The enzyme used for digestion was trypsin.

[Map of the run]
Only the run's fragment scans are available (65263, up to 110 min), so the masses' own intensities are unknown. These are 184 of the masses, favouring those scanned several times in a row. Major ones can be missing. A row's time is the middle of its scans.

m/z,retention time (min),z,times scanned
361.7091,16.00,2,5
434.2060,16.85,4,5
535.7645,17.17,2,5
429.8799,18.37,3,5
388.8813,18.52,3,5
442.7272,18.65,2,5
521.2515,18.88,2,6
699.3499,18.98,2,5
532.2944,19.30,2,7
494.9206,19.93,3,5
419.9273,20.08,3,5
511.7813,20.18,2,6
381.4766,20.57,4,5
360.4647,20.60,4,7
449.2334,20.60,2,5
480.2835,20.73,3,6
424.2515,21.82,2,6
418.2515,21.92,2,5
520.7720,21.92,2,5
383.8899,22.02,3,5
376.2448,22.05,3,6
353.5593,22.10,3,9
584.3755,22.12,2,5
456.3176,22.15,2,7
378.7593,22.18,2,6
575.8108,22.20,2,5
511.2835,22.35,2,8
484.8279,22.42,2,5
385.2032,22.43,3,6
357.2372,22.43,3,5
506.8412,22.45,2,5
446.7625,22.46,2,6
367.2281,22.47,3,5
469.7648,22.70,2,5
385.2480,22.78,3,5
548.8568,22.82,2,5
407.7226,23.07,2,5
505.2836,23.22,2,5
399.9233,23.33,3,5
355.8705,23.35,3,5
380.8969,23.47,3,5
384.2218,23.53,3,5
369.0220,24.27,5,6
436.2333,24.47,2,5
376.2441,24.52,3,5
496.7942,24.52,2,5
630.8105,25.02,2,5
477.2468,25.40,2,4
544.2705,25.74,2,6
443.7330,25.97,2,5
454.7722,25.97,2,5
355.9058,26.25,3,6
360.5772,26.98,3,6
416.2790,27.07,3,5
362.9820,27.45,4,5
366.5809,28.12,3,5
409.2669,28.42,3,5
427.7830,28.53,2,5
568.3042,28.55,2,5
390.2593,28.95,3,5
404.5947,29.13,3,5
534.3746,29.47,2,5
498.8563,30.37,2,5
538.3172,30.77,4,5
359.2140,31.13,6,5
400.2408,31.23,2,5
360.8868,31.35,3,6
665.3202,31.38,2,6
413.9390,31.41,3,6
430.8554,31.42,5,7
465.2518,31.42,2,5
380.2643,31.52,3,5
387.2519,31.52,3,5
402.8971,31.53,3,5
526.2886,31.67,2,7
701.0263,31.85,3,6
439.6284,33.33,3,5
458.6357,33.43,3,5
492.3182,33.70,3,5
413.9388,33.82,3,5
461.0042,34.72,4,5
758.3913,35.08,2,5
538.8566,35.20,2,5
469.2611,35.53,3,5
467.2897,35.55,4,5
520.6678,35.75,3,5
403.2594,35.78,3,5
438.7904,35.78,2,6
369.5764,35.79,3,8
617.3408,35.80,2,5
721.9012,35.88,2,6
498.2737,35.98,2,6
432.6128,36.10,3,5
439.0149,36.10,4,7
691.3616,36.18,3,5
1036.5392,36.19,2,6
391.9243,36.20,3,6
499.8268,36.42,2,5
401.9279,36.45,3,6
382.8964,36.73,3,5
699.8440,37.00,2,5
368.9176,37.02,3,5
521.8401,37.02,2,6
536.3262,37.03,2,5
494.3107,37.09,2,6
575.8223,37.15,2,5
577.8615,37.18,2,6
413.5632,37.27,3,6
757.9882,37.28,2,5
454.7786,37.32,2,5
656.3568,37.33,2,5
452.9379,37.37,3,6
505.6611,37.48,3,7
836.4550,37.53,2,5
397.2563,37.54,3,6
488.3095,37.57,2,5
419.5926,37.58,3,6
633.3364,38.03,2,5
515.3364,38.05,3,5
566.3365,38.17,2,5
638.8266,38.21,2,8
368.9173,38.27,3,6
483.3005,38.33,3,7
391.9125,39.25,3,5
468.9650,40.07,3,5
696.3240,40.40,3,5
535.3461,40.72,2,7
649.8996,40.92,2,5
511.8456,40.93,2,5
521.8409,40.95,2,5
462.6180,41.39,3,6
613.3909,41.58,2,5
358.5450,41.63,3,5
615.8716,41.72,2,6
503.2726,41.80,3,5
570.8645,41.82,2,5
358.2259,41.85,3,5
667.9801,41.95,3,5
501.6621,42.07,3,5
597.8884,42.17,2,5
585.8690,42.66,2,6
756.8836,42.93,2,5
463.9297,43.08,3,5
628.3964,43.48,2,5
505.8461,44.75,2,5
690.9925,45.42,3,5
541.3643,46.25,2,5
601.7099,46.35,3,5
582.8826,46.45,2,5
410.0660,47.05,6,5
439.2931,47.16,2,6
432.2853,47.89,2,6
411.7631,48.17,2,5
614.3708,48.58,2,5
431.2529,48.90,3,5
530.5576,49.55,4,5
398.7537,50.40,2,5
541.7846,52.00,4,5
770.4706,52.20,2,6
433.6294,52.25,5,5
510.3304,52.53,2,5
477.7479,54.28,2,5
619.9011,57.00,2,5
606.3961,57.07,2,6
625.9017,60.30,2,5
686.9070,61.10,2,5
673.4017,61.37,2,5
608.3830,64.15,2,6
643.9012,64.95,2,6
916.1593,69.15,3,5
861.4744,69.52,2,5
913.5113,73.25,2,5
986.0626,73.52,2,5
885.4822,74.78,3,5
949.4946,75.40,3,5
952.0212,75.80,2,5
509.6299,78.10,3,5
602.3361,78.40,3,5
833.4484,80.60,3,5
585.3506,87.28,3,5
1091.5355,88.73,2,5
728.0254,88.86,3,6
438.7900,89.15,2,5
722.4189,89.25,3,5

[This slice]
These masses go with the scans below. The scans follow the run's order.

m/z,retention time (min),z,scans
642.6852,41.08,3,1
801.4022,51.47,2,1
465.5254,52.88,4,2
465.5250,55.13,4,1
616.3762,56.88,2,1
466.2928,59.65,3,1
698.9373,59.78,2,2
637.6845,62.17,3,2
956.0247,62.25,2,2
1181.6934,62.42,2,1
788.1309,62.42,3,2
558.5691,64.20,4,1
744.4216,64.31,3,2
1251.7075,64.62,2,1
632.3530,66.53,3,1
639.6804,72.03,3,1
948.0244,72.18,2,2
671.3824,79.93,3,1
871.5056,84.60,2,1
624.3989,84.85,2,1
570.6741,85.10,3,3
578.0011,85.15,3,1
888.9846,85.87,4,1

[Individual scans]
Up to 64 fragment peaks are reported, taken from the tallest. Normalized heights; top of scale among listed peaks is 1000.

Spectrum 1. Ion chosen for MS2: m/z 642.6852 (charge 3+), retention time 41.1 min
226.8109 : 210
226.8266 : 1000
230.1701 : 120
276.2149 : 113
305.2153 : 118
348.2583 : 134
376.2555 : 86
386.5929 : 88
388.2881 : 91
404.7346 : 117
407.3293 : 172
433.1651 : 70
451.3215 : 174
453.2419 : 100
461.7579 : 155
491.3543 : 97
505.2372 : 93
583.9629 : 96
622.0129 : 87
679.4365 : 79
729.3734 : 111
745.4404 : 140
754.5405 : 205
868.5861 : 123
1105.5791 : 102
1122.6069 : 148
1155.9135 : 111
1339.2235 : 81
Peaks accounted for: no ion series assigned
What it could be: none found

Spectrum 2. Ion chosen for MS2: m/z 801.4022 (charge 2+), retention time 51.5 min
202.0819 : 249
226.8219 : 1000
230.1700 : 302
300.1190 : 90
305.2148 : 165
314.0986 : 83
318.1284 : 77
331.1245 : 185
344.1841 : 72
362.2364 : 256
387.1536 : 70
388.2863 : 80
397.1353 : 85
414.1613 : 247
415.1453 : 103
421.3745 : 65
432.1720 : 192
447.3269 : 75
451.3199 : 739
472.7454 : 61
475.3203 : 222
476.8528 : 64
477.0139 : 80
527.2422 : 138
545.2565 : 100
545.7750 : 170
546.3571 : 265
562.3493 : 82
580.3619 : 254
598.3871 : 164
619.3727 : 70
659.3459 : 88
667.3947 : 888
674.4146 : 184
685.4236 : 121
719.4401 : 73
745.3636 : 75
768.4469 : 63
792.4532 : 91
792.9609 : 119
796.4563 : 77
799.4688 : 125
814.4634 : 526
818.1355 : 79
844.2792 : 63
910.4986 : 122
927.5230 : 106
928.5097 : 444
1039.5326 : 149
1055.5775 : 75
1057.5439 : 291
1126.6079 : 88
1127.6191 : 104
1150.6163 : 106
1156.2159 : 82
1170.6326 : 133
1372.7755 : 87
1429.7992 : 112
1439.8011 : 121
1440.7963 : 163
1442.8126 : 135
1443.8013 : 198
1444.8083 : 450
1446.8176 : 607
Peaks accounted for:
mz,ion
451.3199,y1 +K(+304.21)
580.3619,y2 +E
667.3947,y3 +S
814.4634,y4 +F
928.5097,y5 +N
1057.5439,y6 +E
1170.6326,y7 +L
202.0819,b2 +NS
331.1245,b3 +E
432.1720,b4 +T
545.2565,b5 +L
562.3493,y2-H2O
796.4563,y4-H2O
910.4986,y5-H2O
1039.5326,y6-H2O
314.0986,b3-NH3
414.1613,b4-H2O
415.1453,b4-NH3
527.2422,b5-H2O
300.1190,internal-SET-H2O
318.1284,internal-SET
344.1841,internal-ETL
305.2148,cleaved tag
What it could be:
#1 NSETLENFSEK(+304.21) (prob. 99%)

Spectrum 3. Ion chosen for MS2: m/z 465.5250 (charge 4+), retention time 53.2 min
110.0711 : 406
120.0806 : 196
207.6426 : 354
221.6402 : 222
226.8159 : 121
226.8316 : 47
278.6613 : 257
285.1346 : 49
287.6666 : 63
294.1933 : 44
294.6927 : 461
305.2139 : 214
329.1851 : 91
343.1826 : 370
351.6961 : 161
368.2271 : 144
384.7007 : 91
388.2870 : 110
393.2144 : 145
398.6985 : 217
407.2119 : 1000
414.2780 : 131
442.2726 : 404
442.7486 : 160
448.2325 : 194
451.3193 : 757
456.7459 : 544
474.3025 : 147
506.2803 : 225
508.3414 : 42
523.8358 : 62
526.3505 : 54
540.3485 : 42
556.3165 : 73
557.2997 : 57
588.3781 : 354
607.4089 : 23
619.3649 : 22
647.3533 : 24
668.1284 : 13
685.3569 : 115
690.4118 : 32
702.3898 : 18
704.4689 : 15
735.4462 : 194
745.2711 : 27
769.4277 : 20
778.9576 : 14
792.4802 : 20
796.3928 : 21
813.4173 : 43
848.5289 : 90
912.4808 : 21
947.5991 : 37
Peaks accounted for:
mz,ion
451.3193,y1 +K(+304.21)
588.3781,y2 +H
294.6927,y2^2
735.4462,y3 +F
368.2271,y3^2
848.5289,y4 +L
947.5991,y5 +V
474.3025,y5^2
523.8358,y6^2 +V
442.2726,b1 +(+304.21)-H
221.6402,b1^2
556.3165,b2 +N
278.6613,b2^2
685.3569,b3 +Q(+0.98)
343.1826,b3^2
813.4173,b4 +Q
407.2119,b4^2
912.4808,b5 +V
456.7459,b5^2
506.2803,b6^2 +V
796.3928,b4-NH3
398.6985,b4-NH3^2
448.2325,b5-NH3^2
414.2780,a1
285.1346,internal-FH
110.0711,immonium H
120.0806,immonium F
305.2139,cleaved tag
What it could be:
#1 (+304.21)-HNQ(+0.98)QVVLFHK(+304.21) (prob. 85%)
#2 (+304.21)-HN(+0.98)QQVVLFHK(+304.21) (prob. 15%)
Same sequence; the site is what is uncertain.

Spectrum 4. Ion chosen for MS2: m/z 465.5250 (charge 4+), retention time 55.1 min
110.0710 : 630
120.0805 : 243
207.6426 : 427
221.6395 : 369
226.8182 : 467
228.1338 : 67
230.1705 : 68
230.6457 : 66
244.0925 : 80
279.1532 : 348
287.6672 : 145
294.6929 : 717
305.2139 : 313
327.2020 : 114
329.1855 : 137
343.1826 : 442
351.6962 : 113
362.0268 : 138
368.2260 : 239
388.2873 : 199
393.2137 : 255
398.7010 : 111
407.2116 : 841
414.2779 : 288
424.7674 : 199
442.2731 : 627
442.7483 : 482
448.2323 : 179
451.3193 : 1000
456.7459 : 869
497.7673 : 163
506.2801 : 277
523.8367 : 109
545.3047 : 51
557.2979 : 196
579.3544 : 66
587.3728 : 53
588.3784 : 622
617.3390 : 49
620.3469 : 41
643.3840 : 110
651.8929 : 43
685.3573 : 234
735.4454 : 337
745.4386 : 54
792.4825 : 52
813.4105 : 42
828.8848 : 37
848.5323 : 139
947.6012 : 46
Same precursor as scan 3, but 2 min later. A modification may sit on another residue here, which would move the fragments between the two sites. Recurring here: that scan's y1, y2, y2^2, y3, y3^2, y4, y5 and y6^2.
Peaks accounted for:
mz,ion
451.3193,y1 +K(+304.21)
588.3784,y2 +H
294.6929,y2^2
735.4454,y3 +F
368.2260,y3^2
848.5323,y4 +L
424.7674,y4^2
947.6012,y5 +V
523.8367,y6^2 +V
651.8929,y8^2 +QQ
442.2731,b1 +(+304.21)-H
221.6395,b1^2
557.2979,b2 +N(+0.98)
279.1532,b2^2
685.3573,b3 +Q
343.1826,b3^2
813.4105,b4 +Q
407.2116,b4^2
456.7459,b5^2 +V
506.2801,b6^2 +V
579.3544,y7-NH3^2
643.3840,y8-NH3^2
398.7010,b4-NH3^2
448.2323,b5-NH3^2
497.7673,b6-NH3^2
414.2779,a1
228.1338,internal-QV
244.0925,internal-N(+0.98)Q
327.2020,internal-QVV
110.0710,immonium H
120.0805,immonium F
305.2139,cleaved tag
What it could be:
#1 (+304.21)-HN(+0.98)QQVVLFHK(+304.21) (prob. 99%)

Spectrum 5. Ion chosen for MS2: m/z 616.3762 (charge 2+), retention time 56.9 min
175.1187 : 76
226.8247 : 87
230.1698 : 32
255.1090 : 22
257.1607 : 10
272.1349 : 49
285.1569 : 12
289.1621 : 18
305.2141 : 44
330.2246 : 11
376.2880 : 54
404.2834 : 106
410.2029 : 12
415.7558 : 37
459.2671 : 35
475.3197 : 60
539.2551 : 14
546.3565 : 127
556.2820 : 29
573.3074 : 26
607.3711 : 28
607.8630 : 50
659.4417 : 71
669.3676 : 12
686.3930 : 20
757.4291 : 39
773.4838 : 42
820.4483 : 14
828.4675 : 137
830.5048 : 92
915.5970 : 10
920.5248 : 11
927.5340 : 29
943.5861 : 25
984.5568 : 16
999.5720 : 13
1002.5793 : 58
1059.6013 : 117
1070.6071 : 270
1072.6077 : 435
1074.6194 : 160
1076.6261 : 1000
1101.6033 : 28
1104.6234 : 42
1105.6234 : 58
Peaks accounted for:
mz,ion
175.1187,y1 +R
289.1621,y2 +N
459.2671,y4 +GL
573.3074,y5 +N
686.3930,y6 +L
757.4291,y7 +A
828.4675,y8 +A
404.2834,b1 +(+304.21)-V
475.3197,b2 +A
546.3565,b3 +A
659.4417,b4 +L
773.4838,b5 +N
830.5048,b6 +G
943.5861,b7 +L
272.1349,y2-NH3
556.2820,y5-NH3
669.3676,y6-NH3
376.2880,a1
915.5970,a7
607.3711,p-H2O^2
607.8630,p-NH3^2
285.1569,internal-LNG
305.2141,cleaved tag
What it could be:
#1 (+304.21)-VAALNGLNR (prob. 99%)

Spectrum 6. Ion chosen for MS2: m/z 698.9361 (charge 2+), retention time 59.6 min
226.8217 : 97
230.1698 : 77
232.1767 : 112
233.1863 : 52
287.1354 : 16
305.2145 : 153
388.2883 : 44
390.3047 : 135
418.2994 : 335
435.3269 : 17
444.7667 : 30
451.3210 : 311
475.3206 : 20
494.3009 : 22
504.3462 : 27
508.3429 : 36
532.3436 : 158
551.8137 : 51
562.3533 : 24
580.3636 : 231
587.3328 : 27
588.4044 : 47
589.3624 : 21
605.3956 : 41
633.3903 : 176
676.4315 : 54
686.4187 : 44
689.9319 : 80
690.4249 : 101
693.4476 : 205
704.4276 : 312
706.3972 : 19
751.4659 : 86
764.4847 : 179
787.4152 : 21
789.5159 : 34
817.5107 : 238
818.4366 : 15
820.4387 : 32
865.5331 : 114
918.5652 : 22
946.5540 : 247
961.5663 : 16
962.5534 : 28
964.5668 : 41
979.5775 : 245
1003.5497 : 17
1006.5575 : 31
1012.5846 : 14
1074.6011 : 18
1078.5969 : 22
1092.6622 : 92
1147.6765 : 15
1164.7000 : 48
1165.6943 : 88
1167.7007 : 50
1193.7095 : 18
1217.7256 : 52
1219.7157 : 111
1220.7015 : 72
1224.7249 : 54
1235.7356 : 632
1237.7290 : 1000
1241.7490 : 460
Peaks accounted for:
mz,ion
451.3210,y1 +K(+304.21)
580.3636,y2 +E
693.4476,y3 +L
764.4847,y4 +A
865.5331,y5 +T
979.5775,y6 +N
418.2994,b1 +(+304.21)-L
532.3436,b2 +N
633.3903,b3 +T
704.4276,b4 +A
817.5107,b5 +L
946.5540,b6 +E
562.3533,y2-H2O
961.5663,y6-H2O
962.5534,y6-NH3
686.4187,b4-H2O
390.3047,a1
504.3462,a2
605.3956,a3
676.4315,a4
789.5159,a5
918.5652,a6
689.9319,p-H2O^2
690.4249,p-NH3^2
287.1354,internal-NTA
305.2145,cleaved tag
What it could be:
#1 (+304.21)-LNTALEK(+304.21) (prob. 99%)

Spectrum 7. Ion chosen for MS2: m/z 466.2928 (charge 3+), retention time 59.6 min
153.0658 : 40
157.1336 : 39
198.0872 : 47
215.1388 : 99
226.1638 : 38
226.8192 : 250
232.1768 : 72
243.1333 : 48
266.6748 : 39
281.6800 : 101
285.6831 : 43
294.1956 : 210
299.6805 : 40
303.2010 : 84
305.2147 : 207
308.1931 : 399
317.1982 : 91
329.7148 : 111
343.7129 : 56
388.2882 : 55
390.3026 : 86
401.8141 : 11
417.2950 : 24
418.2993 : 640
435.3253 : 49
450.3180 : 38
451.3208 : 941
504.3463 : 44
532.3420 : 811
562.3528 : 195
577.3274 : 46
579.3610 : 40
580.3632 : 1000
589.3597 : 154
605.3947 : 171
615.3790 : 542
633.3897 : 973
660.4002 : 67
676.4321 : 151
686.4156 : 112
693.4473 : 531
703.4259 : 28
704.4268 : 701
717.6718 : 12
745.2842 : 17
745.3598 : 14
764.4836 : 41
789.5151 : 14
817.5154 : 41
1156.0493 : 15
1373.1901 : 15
Same neutral mass as scan 6, in a different charge state and at about the same time. The peaks in common include scan 6's b2, b3, b4, b5, y1, y2, y3 and y4.
Peaks accounted for:
mz,ion
451.3208,y1 +K(+304.21)
226.1638,y1^2
580.3632,y2 +E
693.4473,y3 +L
764.4836,y4 +A
418.2993,b1 +(+304.21)-L
532.3420,b2 +N
633.3897,b3 +T
704.4268,b4 +A
817.5154,b5 +L
562.3528,y2-H2O
281.6800,y2-H2O^2
615.3790,b3-H2O
686.4156,b4-H2O
390.3026,a1
504.3463,a2
605.3947,a3
676.4321,a4
789.5151,a5
215.1388,internal-LE-CO
243.1333,internal-LE
305.2147,cleaved tag
What it could be:
#1 (+304.21)-LNTALEK(+304.21) (prob. 99%)

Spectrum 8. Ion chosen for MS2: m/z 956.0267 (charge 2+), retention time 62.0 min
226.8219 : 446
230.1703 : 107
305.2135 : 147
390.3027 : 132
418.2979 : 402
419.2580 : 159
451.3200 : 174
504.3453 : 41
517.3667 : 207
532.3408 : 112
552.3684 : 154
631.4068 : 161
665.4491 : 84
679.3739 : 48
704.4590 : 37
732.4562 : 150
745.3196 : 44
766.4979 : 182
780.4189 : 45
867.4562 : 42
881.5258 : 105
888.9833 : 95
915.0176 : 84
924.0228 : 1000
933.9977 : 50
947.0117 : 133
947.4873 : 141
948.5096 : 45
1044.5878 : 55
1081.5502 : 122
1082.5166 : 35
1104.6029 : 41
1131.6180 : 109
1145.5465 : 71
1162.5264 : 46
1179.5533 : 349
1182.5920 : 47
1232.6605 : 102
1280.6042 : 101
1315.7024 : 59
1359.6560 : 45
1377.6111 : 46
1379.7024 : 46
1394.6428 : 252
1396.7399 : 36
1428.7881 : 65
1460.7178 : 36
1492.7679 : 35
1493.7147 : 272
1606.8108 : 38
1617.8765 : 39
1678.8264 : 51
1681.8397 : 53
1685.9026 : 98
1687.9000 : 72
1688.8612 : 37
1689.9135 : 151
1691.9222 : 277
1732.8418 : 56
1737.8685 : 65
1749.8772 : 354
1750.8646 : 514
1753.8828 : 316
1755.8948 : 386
Peaks accounted for:
mz,ion
451.3200,y1 +K(+304.21)
552.3684,y2 +T
665.4491,y3 +L
766.4979,y4 +T
881.5258,y5 +D
1044.5878,y6 +Y
1131.6180,y7 +S
1232.6605,y8 +T
1379.7024,y9 +M(+15.99)
1492.7679,y10 +L
419.2580,b1 +(+304.21)-N
532.3408,b2 +L
679.3739,b3 +M(+15.99)
780.4189,b4 +T
867.4562,b5 +S
1145.5465,b7 +YD
1460.7178,b10 +TLT
1315.7024,y9-CH4SO
1428.7881,y10-CH4SO
1081.5502,b7-CH4SO
1182.5920,b8-CH4SO
504.3453,a2
924.0228,p-CH4SO^2
947.0117,p-H2O^2
305.2135,cleaved tag
What it could be:
#1 (+304.21)-NLM(+15.99)TSYDTLTK(+304.21) (prob. 99%)
Another precursor seems to contribute: (+304.21)-LVNTPSGMQFQTQR/2 at m/z 956.01, with b2 517.3667, b3 631.4068, b4 732.4562, b8 1104.6029, y10 1179.5533, y11 1280.6042, y12 1394.6428, y13 1493.7147

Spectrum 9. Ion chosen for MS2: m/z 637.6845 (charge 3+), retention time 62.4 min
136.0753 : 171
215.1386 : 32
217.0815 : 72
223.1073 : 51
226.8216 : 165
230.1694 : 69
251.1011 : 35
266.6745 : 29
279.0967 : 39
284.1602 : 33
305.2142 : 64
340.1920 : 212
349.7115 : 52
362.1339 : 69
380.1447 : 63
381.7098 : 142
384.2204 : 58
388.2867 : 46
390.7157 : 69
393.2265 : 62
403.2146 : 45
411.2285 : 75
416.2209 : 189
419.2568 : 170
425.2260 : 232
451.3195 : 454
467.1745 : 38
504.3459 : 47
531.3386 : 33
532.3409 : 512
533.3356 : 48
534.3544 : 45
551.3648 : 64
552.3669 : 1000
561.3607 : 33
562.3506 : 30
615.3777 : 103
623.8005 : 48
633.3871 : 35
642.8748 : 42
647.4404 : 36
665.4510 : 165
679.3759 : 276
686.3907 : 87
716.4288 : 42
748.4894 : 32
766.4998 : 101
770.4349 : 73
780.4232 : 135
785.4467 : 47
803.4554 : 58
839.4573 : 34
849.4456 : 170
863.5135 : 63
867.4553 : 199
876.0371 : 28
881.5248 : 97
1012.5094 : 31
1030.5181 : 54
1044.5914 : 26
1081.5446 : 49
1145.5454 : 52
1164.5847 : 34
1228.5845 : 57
Same neutral mass as scan 8, at another charge and at about the same time. The peaks in common include that scan's b5, b7, y1, y2, y3, y4, y5 and y6.
Peaks accounted for:
mz,ion
451.3195,y1 +K(+304.21)
552.3669,y2 +T
665.4510,y3 +L
766.4998,y4 +T
881.5248,y5 +D
1044.5914,y6 +Y
419.2568,b1 +(+304.21)-N
532.3409,b2 +L
679.3759,b3 +M(+15.99)
780.4232,b4 +T
867.4553,b5 +S
1030.5181,b6 +Y
1145.5454,b7 +D
534.3544,y2-H2O
647.4404,y3-H2O
748.4894,y4-H2O
863.5135,y5-H2O
615.3777,b3-CH4SO
716.4288,b4-CH4SO
803.4554,b5-CH4SO
849.4456,b5-H2O
1012.5094,b6-H2O
1081.5446,b7-CH4SO
1228.5845,b8-H2O
504.3459,a2
839.4573,a5
215.1386,internal-TL
217.0815,internal-DT
223.1073,internal-SY-CO
251.1011,internal-SY
279.0967,internal-YD
362.1339,internal-YDT-H2O
380.1447,internal-YDT
467.1745,internal-TSYD
136.0753,immonium Y
305.2142,cleaved tag
What it could be:
#1 (+304.21)-NLM(+15.99)TSYDTLTK(+304.21) (prob. 99%)

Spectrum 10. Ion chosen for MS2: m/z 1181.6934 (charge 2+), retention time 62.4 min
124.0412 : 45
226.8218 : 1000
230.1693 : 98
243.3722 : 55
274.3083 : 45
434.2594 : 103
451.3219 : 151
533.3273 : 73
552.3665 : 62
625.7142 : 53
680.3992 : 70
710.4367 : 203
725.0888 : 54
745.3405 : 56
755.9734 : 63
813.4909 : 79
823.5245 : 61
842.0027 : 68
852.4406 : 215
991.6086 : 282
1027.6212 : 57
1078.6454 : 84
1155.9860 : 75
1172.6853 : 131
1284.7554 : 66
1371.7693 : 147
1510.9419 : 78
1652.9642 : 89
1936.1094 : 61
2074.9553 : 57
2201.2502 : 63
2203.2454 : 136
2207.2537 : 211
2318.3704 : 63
Peaks accounted for:
mz,ion
451.3219,y1 +K(+304.21)
552.3665,y2 +T
710.4367,y4 +SA
823.5245,y5 +I
991.6086,y7 +PA
1078.6454,y8 +S
1510.9419,y9 +K(+304.21)
755.9734,y9^2
813.4909,y10^2 +D
842.0027,y11^2 +G
434.2594,b1 +(+304.21)-E
533.3273,b2 +V
680.3992,b3 +F
852.4406,b5 +GD
1284.7554,b6 +K(+304.21)
1371.7693,b7 +S
1652.9642,b10 +PAI
1172.6853,p-H2O^2
What it could be:
#1 (+304.21)-EVFGDK(+304.21)SPAISATK(+304.21) (prob. 99%)

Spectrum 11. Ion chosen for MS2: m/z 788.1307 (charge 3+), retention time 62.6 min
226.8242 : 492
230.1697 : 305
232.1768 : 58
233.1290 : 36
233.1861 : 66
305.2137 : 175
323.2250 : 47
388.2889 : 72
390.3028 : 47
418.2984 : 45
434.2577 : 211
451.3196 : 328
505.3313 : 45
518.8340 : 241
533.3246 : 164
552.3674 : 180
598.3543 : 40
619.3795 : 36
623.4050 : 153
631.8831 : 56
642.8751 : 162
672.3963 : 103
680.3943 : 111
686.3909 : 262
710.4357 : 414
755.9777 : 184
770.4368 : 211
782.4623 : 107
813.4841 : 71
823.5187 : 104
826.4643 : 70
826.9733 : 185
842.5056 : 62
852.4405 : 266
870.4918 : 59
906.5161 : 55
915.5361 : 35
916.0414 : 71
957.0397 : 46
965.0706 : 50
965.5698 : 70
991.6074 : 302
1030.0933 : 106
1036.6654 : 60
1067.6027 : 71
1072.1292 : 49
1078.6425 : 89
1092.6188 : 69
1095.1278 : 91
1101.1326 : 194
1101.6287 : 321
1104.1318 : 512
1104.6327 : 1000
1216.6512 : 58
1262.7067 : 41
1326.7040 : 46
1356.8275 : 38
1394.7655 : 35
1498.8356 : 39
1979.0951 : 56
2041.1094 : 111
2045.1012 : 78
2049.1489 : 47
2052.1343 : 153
The same neutral mass as scan 10, in a different charge state and at about the same time. Shared peaks include that scan's y1, y2, y4, y5, y7, y8, y9^2 and y10^2.
Peaks accounted for:
mz,ion
451.3196,y1 +K(+304.21)
552.3674,y2 +T
623.4050,y3 +A
710.4357,y4 +S
823.5187,y5 +I
991.6074,y7 +PA
1078.6425,y8 +S
755.9777,y9^2 +K(+304.21)
813.4841,y10^2 +D
915.5361,y12^2 +FG
965.0706,y13^2 +V
434.2577,b1 +(+304.21)-E
533.3246,b2 +V
680.3943,b3 +F
852.4405,b5 +GD
642.8751,b6^2 +K(+304.21)
686.3909,b7^2 +S
770.4368,b9^2 +PA
826.9733,b10^2 +I
870.4918,b11^2 +S
505.3313,a2
782.4623,p-NH3^3
305.2137,cleaved tag
916.0414,y12^2 13C
965.5698,y13^2 13C
What it could be:
#1 (+304.21)-EVFGDK(+304.21)SPAISATK(+304.21) (prob. 99%)

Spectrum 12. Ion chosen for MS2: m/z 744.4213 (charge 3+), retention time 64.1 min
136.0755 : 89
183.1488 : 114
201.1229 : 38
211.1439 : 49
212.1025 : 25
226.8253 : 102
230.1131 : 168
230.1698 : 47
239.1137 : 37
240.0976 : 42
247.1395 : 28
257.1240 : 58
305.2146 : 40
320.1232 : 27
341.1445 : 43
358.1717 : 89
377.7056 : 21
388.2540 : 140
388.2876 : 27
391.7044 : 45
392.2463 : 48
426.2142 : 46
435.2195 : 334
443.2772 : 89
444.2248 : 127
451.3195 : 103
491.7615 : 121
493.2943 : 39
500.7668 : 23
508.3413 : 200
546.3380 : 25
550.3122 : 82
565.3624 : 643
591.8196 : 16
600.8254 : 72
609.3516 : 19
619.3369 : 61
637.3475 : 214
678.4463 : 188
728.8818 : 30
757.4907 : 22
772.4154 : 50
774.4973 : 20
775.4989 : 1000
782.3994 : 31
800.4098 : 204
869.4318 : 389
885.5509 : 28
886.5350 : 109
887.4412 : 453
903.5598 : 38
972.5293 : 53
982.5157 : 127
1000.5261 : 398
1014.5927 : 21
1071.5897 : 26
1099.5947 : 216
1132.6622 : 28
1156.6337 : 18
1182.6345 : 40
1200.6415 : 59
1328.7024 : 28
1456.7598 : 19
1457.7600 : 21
Peaks accounted for:
mz,ion
451.3195,y1 +K(+304.21)
508.3413,y2 +G
565.3624,y3 +G
678.4463,y4 +L
775.4989,y5 +P
388.2540,y5^2
903.5598,y6 +Q
1132.6622,y8 +TQ
392.2463,b1 +(+304.21)-S
493.2943,b2 +T
550.3122,b3 +G
637.3475,b4 +S
800.4098,b5 +Y
887.4412,b6 +S
1000.5261,b7 +L
1099.5947,b8 +V
1200.6415,b9 +T
1328.7024,b10 +Q
1456.7598,b11 +Q
886.5350,y6-NH3
1014.5927,y7-NH3
619.3369,b4-H2O
782.3994,b5-H2O
869.4318,b6-H2O
982.5157,b7-H2O
1182.6345,b9-H2O
609.3516,a4
772.4154,a5
972.5293,a7
183.1488,internal-PL-CO
201.1229,internal-SL
211.1439,internal-PL
212.1025,internal-TQ-H2O
230.1131,internal-TQ
257.1240,internal-QQ
358.1717,internal-TQQ
136.0755,immonium Y
305.2146,cleaved tag
1457.7600,b11 13C
What it could be:
#1 (+304.21)-STGSYSLVTQQPLGGK(+304.21) (prob. 99%)

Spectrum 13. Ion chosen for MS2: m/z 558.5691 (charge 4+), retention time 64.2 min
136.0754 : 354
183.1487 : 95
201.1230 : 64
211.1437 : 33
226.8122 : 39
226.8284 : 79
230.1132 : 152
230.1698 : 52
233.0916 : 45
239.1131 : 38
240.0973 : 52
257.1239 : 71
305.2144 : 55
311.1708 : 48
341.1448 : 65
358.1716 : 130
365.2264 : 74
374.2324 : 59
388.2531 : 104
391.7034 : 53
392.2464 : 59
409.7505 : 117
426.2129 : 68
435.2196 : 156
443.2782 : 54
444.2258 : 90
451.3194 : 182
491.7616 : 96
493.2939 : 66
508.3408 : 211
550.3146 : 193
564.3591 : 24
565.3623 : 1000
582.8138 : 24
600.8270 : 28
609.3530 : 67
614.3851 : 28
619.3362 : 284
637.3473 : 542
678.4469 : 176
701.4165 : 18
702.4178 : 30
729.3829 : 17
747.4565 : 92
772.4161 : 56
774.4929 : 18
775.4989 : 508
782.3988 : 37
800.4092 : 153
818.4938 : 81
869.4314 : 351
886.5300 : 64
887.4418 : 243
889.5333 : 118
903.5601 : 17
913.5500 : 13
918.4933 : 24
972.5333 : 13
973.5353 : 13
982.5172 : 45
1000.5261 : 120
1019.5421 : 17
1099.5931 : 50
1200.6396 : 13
Same neutral mass as scan 12, in a different charge state and at about the same time. The peaks in common include that scan's b9, y1, y2, y3, y4, y5, y5^2 and y6.
Peaks accounted for:
mz,ion
451.3194,y1 +K(+304.21)
508.3408,y2 +G
565.3623,y3 +G
678.4469,y4 +L
775.4989,y5 +P
388.2531,y5^2
903.5601,y6 +Q
392.2464,b1 +(+304.21)-S
493.2939,b2 +T
550.3146,b3 +G
637.3473,b4 +S
800.4092,b5 +Y
887.4418,b6 +S
1000.5261,b7 +L
1099.5931,b8 +V
1200.6396,b9 +T
886.5300,y6-NH3
619.3362,b4-H2O
782.3988,b5-H2O
869.4314,b6-H2O
982.5172,b7-H2O
609.3530,a4
772.4161,a5
972.5333,a7
183.1487,internal-PL-CO
201.1230,internal-SL
211.1437,internal-PL
230.1132,internal-TQ
257.1239,internal-QQ
358.1716,internal-TQQ
136.0754,immonium Y
305.2144,cleaved tag
973.5353,a7 13C
What it could be:
#1 (+304.21)-STGSYSLVTQQPLGGK(+304.21) (prob. 99%)

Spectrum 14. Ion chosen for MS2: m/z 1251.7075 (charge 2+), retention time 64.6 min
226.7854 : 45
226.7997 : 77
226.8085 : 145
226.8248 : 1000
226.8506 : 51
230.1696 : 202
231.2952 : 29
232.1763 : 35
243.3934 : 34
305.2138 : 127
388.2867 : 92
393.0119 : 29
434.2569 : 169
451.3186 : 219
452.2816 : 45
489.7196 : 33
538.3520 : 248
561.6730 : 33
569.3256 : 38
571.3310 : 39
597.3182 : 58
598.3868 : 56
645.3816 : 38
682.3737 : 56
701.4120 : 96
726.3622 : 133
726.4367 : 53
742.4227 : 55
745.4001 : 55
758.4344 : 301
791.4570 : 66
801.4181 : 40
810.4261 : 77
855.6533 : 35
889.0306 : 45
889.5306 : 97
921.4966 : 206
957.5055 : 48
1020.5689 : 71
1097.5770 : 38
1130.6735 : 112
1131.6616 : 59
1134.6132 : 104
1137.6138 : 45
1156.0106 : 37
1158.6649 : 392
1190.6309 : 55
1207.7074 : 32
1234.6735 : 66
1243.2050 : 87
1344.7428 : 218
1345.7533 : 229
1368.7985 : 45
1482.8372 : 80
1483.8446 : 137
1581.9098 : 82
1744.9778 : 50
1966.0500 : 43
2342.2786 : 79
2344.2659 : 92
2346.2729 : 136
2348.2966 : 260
Peaks accounted for:
mz,ion
451.3186,y1 +K(+304.21)
538.3520,y2 +S
701.4120,y3 +Y
758.4344,y4 +G
921.4966,y5 +Y
1020.5689,y6 +V
1134.6132,y7 +N
1344.7428,y9 +PL
889.0306,y10^2 +K(+304.21)
434.2569,b1 +(+304.21)-E
597.3182,b2 +Y
726.3622,b3 +E
1158.6649,b4 +K(+304.21)
1368.7985,b6 +PL
1482.8372,b7 +N
1581.9098,b8 +V
791.4570,b8^2
1744.9778,b9 +Y
569.3256,a2
1130.6735,a4
1243.2050,p-NH3^2
305.2138,cleaved tag
1345.7533,y9 13C
1483.8446,b7 13C
What it could be:
#1 (+304.21)-EYEK(+304.21)PLNVYGYSK(+304.21) (prob. 99%)

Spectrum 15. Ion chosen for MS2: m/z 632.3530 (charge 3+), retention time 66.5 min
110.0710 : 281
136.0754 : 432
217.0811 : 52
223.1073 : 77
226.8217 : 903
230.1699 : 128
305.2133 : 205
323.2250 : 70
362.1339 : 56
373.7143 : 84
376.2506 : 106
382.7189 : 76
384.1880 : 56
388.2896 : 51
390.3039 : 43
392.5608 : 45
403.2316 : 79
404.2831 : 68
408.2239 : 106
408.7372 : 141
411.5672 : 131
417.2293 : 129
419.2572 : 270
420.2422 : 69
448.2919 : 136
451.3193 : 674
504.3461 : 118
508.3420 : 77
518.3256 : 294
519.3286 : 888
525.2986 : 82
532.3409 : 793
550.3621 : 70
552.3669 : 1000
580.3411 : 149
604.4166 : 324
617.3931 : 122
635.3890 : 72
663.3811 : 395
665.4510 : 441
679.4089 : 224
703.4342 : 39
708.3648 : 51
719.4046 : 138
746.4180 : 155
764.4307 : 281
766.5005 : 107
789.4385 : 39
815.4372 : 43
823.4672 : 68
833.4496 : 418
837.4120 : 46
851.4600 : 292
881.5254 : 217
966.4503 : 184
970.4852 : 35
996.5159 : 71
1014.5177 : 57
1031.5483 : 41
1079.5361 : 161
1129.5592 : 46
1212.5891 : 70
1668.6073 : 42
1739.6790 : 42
Compared with scan 9, the neutral mass is about 15.99 Da lighter. Recurring here: that scan's b1, b2, y1, y2, y3, y4 and y5. Moved by the same mass: scan 9's b3 to 663.3811, b4 to 764.4307, b5 to 851.4600, b6 to 1014.5177, b7 to 1129.5592.
Peaks accounted for:
mz,ion
451.3193,y1 +K(+304.21)
552.3669,y2 +T
665.4510,y3 +L
766.5005,y4 +T
881.5254,y5 +D
419.2572,b1 +(+304.21)-N
532.3409,b2 +L
663.3811,b3 +M
764.4307,b4 +T
851.4600,b5 +S
1014.5177,b6 +Y
1129.5592,b7 +D
746.4180,b4-H2O
833.4496,b5-H2O
996.5159,b6-H2O
1212.5891,b8-H2O
504.3461,a2
635.3890,a3
823.4672,a5
217.0811,internal-DT
136.0754,immonium Y
305.2133,cleaved tag
What it could be:
#1 (+304.21)-NLMTSYDTLTK(+304.21) (prob. 99%)

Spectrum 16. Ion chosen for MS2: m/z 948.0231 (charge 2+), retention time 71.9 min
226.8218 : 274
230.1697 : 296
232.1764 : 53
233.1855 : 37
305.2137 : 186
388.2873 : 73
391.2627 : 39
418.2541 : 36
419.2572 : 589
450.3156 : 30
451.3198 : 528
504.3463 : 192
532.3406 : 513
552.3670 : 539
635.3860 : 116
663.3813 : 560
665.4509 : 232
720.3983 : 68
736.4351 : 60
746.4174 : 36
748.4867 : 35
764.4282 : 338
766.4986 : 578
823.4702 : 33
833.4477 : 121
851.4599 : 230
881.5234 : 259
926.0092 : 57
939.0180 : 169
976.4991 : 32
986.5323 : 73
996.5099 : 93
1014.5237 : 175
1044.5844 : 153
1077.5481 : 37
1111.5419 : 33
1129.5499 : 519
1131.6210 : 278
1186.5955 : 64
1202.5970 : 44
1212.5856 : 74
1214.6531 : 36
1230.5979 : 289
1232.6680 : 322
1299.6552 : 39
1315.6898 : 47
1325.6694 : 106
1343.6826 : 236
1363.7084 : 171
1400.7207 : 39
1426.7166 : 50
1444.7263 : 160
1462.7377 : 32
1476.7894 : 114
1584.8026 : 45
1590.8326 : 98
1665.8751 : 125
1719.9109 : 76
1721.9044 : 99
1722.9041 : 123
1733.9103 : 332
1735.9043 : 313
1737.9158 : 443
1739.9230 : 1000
Same neutral mass as scan 15, at another charge, but 5 min later. Shared peaks include scan 15's b5, b6, b7, y1, y2, y3, y4 and y5.
Peaks accounted for:
mz,ion
451.3198,y1 +K(+304.21)
552.3670,y2 +T
665.4509,y3 +L
766.4986,y4 +T
881.5234,y5 +D
1044.5844,y6 +Y
1131.6210,y7 +S
1232.6680,y8 +T
1363.7084,y9 +M
1476.7894,y10 +L
419.2572,b1 +(+304.21)-N
532.3406,b2 +L
663.3813,b3 +M
764.4282,b4 +T
851.4599,b5 +S
1014.5237,b6 +Y
1129.5499,b7 +D
1230.5979,b8 +T
1343.6826,b9 +L
1444.7263,b10 +T
748.4867,y4-H2O
1214.6531,y8-H2O
746.4174,b4-H2O
833.4477,b5-H2O
996.5099,b6-H2O
1111.5419,b7-H2O
1212.5856,b8-H2O
1325.6694,b9-H2O
1426.7166,b10-H2O
391.2627,a1
504.3463,a2
635.3860,a3
736.4351,a4
823.4702,a5
986.5323,a6
1202.5970,a8
1315.6898,a9
939.0180,p-H2O^2
305.2137,cleaved tag
What it could be:
#1 (+304.21)-NLMTSYDTLTK(+304.21) (prob. 99%)

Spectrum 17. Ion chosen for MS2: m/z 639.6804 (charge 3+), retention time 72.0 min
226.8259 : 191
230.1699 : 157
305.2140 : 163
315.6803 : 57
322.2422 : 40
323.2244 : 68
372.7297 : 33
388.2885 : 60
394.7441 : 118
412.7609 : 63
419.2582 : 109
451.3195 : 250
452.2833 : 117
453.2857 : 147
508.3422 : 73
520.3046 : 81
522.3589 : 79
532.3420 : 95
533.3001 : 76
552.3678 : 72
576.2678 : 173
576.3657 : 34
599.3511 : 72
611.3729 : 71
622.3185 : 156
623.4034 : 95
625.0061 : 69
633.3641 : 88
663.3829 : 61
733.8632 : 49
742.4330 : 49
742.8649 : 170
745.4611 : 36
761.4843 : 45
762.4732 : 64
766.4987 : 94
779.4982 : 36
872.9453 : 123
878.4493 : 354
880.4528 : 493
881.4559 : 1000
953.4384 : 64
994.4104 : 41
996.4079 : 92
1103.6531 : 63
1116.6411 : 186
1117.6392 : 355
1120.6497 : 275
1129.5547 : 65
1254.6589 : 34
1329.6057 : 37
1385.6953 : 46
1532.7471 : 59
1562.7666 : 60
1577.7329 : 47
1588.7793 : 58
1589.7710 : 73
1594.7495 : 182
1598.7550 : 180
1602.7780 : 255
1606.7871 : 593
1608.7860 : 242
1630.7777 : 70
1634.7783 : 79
Peaks accounted for:
mz,ion
451.3195,y1 +K(+304.21)
552.3678,y2 +T
766.4987,y4 +TL
1254.6589,y8
1385.6953,y9 +M
419.2582,b1 +(+304.21)-N
532.3420,b2 +L
663.3829,b3 +M
305.2140,cleaved tag
What it could be:
#1 (+304.21)-NLMTSYDTLTK(+304.21) with a sodium ion in place of a proton (+21.982 Da); the site is not settled (prob. 40%)

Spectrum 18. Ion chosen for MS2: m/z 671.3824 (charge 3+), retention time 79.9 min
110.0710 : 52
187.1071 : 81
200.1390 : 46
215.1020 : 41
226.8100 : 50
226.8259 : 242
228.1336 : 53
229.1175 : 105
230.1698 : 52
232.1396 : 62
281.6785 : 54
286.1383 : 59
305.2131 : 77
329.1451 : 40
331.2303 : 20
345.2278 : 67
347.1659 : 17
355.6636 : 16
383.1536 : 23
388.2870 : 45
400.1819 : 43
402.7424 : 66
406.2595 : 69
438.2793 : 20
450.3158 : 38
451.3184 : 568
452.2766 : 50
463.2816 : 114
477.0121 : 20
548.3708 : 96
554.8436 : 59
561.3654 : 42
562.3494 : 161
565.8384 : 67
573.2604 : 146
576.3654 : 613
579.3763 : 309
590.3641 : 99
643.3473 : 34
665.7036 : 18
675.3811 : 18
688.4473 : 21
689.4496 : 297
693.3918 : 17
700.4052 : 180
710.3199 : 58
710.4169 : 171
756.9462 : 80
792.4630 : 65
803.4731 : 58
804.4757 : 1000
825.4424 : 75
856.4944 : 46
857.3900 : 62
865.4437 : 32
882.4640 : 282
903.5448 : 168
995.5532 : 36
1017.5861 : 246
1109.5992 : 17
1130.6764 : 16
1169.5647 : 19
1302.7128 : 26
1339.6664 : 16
Peaks accounted for:
mz,ion
451.3184,y1 +K(+304.21)
579.3763,y2 +Q
710.4169,y3 +M
825.4424,y4 +D
882.4640,y5 +G
995.5532,y6 +L
1109.5992,y7 +N
406.2595,b1 +(+304.21)-T
463.2816,b2 +G
576.3654,b3 +L
689.4496,b4 +I
804.4757,b5 +D
903.5448,b6 +V
1017.5861,b7 +N
1130.6764,b8 +L
1302.7128,b10 +GD
561.3654,y2-H2O
562.3494,y2-NH3
281.6785,y2-NH3^2
693.3918,y3-NH3
865.4437,y5-NH3
548.3708,a3
665.7036,p-NH3^3
187.1071,internal-DV-CO
200.1390,internal-NL-CO
215.1020,internal-DV
228.1336,internal-NL
229.1175,internal-ID
286.1383,internal-LGD
329.1451,internal-DVN
400.1819,internal-NLGD
305.2131,cleaved tag
What it could be:
#1 (+304.21)-TGLIDVNLGDMQK(+304.21) (prob. 99%)

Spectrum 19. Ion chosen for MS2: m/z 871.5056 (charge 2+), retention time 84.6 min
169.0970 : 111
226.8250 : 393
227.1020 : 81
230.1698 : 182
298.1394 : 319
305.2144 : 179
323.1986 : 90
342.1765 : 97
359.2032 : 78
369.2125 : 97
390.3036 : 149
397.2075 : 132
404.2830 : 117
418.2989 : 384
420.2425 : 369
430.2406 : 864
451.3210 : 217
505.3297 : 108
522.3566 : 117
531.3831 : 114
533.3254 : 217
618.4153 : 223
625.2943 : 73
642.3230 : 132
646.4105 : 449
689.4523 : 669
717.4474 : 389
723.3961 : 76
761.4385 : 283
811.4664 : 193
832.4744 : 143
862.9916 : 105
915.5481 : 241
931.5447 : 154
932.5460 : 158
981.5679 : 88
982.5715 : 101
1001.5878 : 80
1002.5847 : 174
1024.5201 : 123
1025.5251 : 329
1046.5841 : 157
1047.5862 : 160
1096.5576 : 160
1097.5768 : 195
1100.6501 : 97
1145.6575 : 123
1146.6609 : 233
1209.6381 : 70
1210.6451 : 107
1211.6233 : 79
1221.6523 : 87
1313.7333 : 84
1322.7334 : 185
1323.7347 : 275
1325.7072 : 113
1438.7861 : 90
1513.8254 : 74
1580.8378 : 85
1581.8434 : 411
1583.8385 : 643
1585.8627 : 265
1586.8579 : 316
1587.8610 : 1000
Peaks accounted for:
mz,ion
451.3210,y1 +K(+304.21)
522.3566,y2 +A
811.4664,y4 +AW(+31.99)
981.5679,y6 +AV
1211.6233,y8 +DD
418.2989,b1 +(+304.21)-L
531.3831,b2 +I
646.4105,b3 +D
761.4385,b4 +D
832.4744,b5 +A
931.5447,b6 +V
1002.5847,b7 +A
505.3297,y2-NH3
723.3961,y3-NH3
390.3036,a1
618.4153,a3
862.9916,p-NH3^2
305.2144,cleaved tag
932.5460,b6 13C
982.5715,y6 13C
What it could be:
#1 (+304.21)-LIDDAVAW(+31.99)AK(+304.21) (prob. 90%)

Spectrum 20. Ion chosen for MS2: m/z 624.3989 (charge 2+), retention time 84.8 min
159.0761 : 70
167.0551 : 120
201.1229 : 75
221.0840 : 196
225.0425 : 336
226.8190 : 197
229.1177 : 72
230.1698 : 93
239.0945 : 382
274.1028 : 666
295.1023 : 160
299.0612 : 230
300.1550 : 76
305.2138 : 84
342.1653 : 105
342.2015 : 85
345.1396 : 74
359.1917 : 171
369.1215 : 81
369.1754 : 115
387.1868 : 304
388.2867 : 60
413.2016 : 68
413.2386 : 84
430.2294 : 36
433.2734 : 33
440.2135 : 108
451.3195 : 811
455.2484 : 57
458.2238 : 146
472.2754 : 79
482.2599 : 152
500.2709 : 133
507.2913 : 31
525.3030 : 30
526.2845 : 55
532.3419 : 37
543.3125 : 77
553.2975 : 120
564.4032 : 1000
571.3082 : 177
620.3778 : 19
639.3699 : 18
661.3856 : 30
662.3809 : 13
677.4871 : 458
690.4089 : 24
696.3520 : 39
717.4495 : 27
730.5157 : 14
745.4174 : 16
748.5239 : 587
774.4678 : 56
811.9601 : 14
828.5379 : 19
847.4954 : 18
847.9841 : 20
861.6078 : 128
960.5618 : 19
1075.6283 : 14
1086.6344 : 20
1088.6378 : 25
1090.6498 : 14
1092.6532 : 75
Peaks accounted for:
mz,ion
451.3195,y1 +K(+304.21)
564.4032,y2 +L
677.4871,y3 +I
748.5239,y4 +A
861.6078,y5 +L
159.0761,b2 +SA
274.1028,b3 +D
387.1868,b4 +L
500.2709,b5 +L
571.3082,b6 +A
730.5157,y4-H2O
369.1754,b4-H2O
482.2599,b5-H2O
553.2975,b6-H2O
359.1917,a4
472.2754,a5
543.3125,a6
201.1229,internal-DL-CO
229.1177,internal-DL
300.1550,internal-ADL
342.2015,internal-DLL
413.2386,internal-ADLL
305.2138,cleaved tag
What it could be:
#1 SADLLAILK(+304.21) (prob. 99%)

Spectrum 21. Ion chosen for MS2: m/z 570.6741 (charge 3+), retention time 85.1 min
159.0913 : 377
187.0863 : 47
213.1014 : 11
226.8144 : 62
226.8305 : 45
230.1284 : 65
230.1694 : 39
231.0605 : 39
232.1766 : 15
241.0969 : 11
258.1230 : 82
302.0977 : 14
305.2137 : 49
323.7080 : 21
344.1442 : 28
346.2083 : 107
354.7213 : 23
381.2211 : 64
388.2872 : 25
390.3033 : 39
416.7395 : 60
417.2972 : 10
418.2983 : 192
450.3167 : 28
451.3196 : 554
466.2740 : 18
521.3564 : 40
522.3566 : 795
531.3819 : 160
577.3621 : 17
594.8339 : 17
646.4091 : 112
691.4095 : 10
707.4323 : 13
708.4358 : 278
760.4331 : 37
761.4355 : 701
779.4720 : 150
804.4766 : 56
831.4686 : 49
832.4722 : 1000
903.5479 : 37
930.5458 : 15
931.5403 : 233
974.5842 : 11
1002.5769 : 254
Compared with scan 19, the neutral mass is about 32.00 Da lighter. Recurring here: that scan's b2, b3, b4, b5, b6, b7, y1 and y2. Shifted by that mass: scan 19's y4 to 779.4720.
Peaks accounted for:
mz,ion
451.3196,y1 +K(+304.21)
522.3566,y2 +A
708.4358,y3 +W
354.7213,y3^2
779.4720,y4 +A
418.2983,b1 +(+304.21)-L
531.3819,b2 +I
646.4091,b3 +D
761.4355,b4 +D
832.4722,b5 +A
931.5403,b6 +V
1002.5769,b7 +A
691.4095,y3-NH3
346.2083,y3-NH3^2
390.3033,a1
804.4766,a5
903.5479,a6
974.5842,a7
230.1284,internal-AW-CO
231.0605,internal-DD
258.1230,internal-AW
302.0977,internal-DDA
344.1442,internal-IDD
159.0913,immonium W
305.2137,cleaved tag
What it could be:
#1 (+304.21)-LIDDAVAWAK(+304.21) (prob. 99%)

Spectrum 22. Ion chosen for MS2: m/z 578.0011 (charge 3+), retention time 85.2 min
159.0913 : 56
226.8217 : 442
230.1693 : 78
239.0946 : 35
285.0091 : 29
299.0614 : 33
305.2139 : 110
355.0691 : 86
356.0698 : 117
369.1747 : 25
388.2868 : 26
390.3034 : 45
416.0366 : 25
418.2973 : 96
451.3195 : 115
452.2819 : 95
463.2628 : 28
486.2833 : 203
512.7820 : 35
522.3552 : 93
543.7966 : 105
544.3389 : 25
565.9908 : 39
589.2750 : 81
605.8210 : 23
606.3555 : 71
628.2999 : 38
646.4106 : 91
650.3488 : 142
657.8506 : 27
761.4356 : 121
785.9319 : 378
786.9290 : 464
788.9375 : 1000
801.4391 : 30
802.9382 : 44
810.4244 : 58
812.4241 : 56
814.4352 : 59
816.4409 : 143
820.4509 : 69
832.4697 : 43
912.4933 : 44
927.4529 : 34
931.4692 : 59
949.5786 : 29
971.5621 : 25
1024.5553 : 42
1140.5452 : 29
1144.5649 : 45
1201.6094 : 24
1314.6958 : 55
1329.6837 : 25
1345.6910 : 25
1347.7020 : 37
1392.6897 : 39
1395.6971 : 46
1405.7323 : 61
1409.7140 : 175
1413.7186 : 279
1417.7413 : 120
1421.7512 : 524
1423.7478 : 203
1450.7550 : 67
Peaks accounted for: no ion series assigned
What it could be: unidentified

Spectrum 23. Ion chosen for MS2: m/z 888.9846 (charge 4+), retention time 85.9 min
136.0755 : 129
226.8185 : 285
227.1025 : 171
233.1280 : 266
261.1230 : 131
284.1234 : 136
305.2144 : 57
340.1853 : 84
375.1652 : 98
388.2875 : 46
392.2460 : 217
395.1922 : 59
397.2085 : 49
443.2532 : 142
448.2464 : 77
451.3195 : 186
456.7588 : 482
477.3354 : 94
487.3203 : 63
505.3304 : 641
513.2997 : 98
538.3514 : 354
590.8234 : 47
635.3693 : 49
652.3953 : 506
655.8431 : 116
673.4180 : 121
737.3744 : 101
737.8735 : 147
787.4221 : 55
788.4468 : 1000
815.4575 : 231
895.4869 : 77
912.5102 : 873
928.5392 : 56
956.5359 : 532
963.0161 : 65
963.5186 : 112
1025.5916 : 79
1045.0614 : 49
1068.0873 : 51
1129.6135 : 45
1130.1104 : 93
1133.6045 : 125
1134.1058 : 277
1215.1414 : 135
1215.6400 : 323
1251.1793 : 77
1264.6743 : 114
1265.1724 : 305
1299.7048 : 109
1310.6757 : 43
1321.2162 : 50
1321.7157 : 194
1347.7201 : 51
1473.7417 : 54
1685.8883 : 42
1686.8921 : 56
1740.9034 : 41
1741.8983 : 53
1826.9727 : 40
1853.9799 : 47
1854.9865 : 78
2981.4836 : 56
Peaks accounted for:
mz,ion
451.3195,y1 +K(+304.21)
538.3514,y2 +S
652.3953,y3 +N
815.4575,y4 +Y
912.5102,y5 +P
456.7588,y5^2
1025.5916,y6 +L
513.2997,y6^2
1129.6135,y17^2
392.2460,b1 +(+304.21)-S
505.3304,b2 +I
673.4180,b4 +PA
788.4468,b5 +D
956.5359,b7 +PA
963.0161,b16^2
1068.0873,b18^2 +PI
1133.6045,b19^2 +M
1215.1414,b20^2 +Y
1264.6743,b21^2 +V
1321.2162,b22^2 +L
635.3693,y3-NH3
895.4869,y5-NH3
448.2464,y5-NH3^2
487.3203,b2-H2O
477.3354,a2
928.5392,a7
227.1025,internal-PE
233.1280,internal-PY-CO
261.1230,internal-PY
284.1234,internal-PAD
340.1853,internal-PEL
375.1652,internal-PYN
395.1922,internal-PAPE
397.2085,internal-IPAD
136.0755,immonium Y
305.2144,cleaved tag
963.5186,b16^2 13C
1130.1104,y17^2 13C
1134.1058,b19^2 13C
1215.6400,b20^2 13C
1265.1724,b21^2 13C
What it could be:
#1 (+304.21)-SIPADPAPELGLDTSRPIMYVLPYNSK(+304.21) (prob. 99%)

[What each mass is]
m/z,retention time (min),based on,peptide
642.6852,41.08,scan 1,no label
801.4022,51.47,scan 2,NSETLENFSEK(+304.21)
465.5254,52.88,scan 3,(+304.21)-HNQ(+0.98)QVVLFHK(+304.21) (site uncertain)
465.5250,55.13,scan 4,(+304.21)-HN(+0.98)QQVVLFHK(+304.21)
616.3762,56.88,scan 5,(+304.21)-VAALNGLNR
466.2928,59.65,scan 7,(+304.21)-LNTALEK(+304.21)
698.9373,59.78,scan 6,(+304.21)-LNTALEK(+304.21)
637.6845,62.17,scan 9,(+304.21)-NLM(+15.99)TSYDTLTK(+304.21)
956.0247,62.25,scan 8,(+304.21)-NLM(+15.99)TSYDTLTK(+304.21)
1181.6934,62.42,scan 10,(+304.21)-EVFGDK(+304.21)SPAISATK(+304.21)
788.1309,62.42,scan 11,(+304.21)-EVFGDK(+304.21)SPAISATK(+304.21)
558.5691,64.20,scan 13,(+304.21)-STGSYSLVTQQPLGGK(+304.21)
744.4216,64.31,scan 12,(+304.21)-STGSYSLVTQQPLGGK(+304.21)
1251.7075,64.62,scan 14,(+304.21)-EYEK(+304.21)PLNVYGYSK(+304.21)
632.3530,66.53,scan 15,(+304.21)-NLMTSYDTLTK(+304.21)
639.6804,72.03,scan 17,"(+304.21)-NLMTSYDTLTK(+304.21), carrying a sodium ion in place of a proton (+21.982 Da) at an undetermined site (only a guess)"
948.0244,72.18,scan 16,(+304.21)-NLMTSYDTLTK(+304.21)
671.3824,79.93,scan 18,(+304.21)-TGLIDVNLGDMQK(+304.21)
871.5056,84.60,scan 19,(+304.21)-LIDDAVAW(+31.99)AK(+304.21)
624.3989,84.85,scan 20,SADLLAILK(+304.21)
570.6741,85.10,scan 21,(+304.21)-LIDDAVAWAK(+304.21)
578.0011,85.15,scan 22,no label
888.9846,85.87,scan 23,(+304.21)-SIPADPAPELGLDTSRPIMYVLPYNSK(+304.21)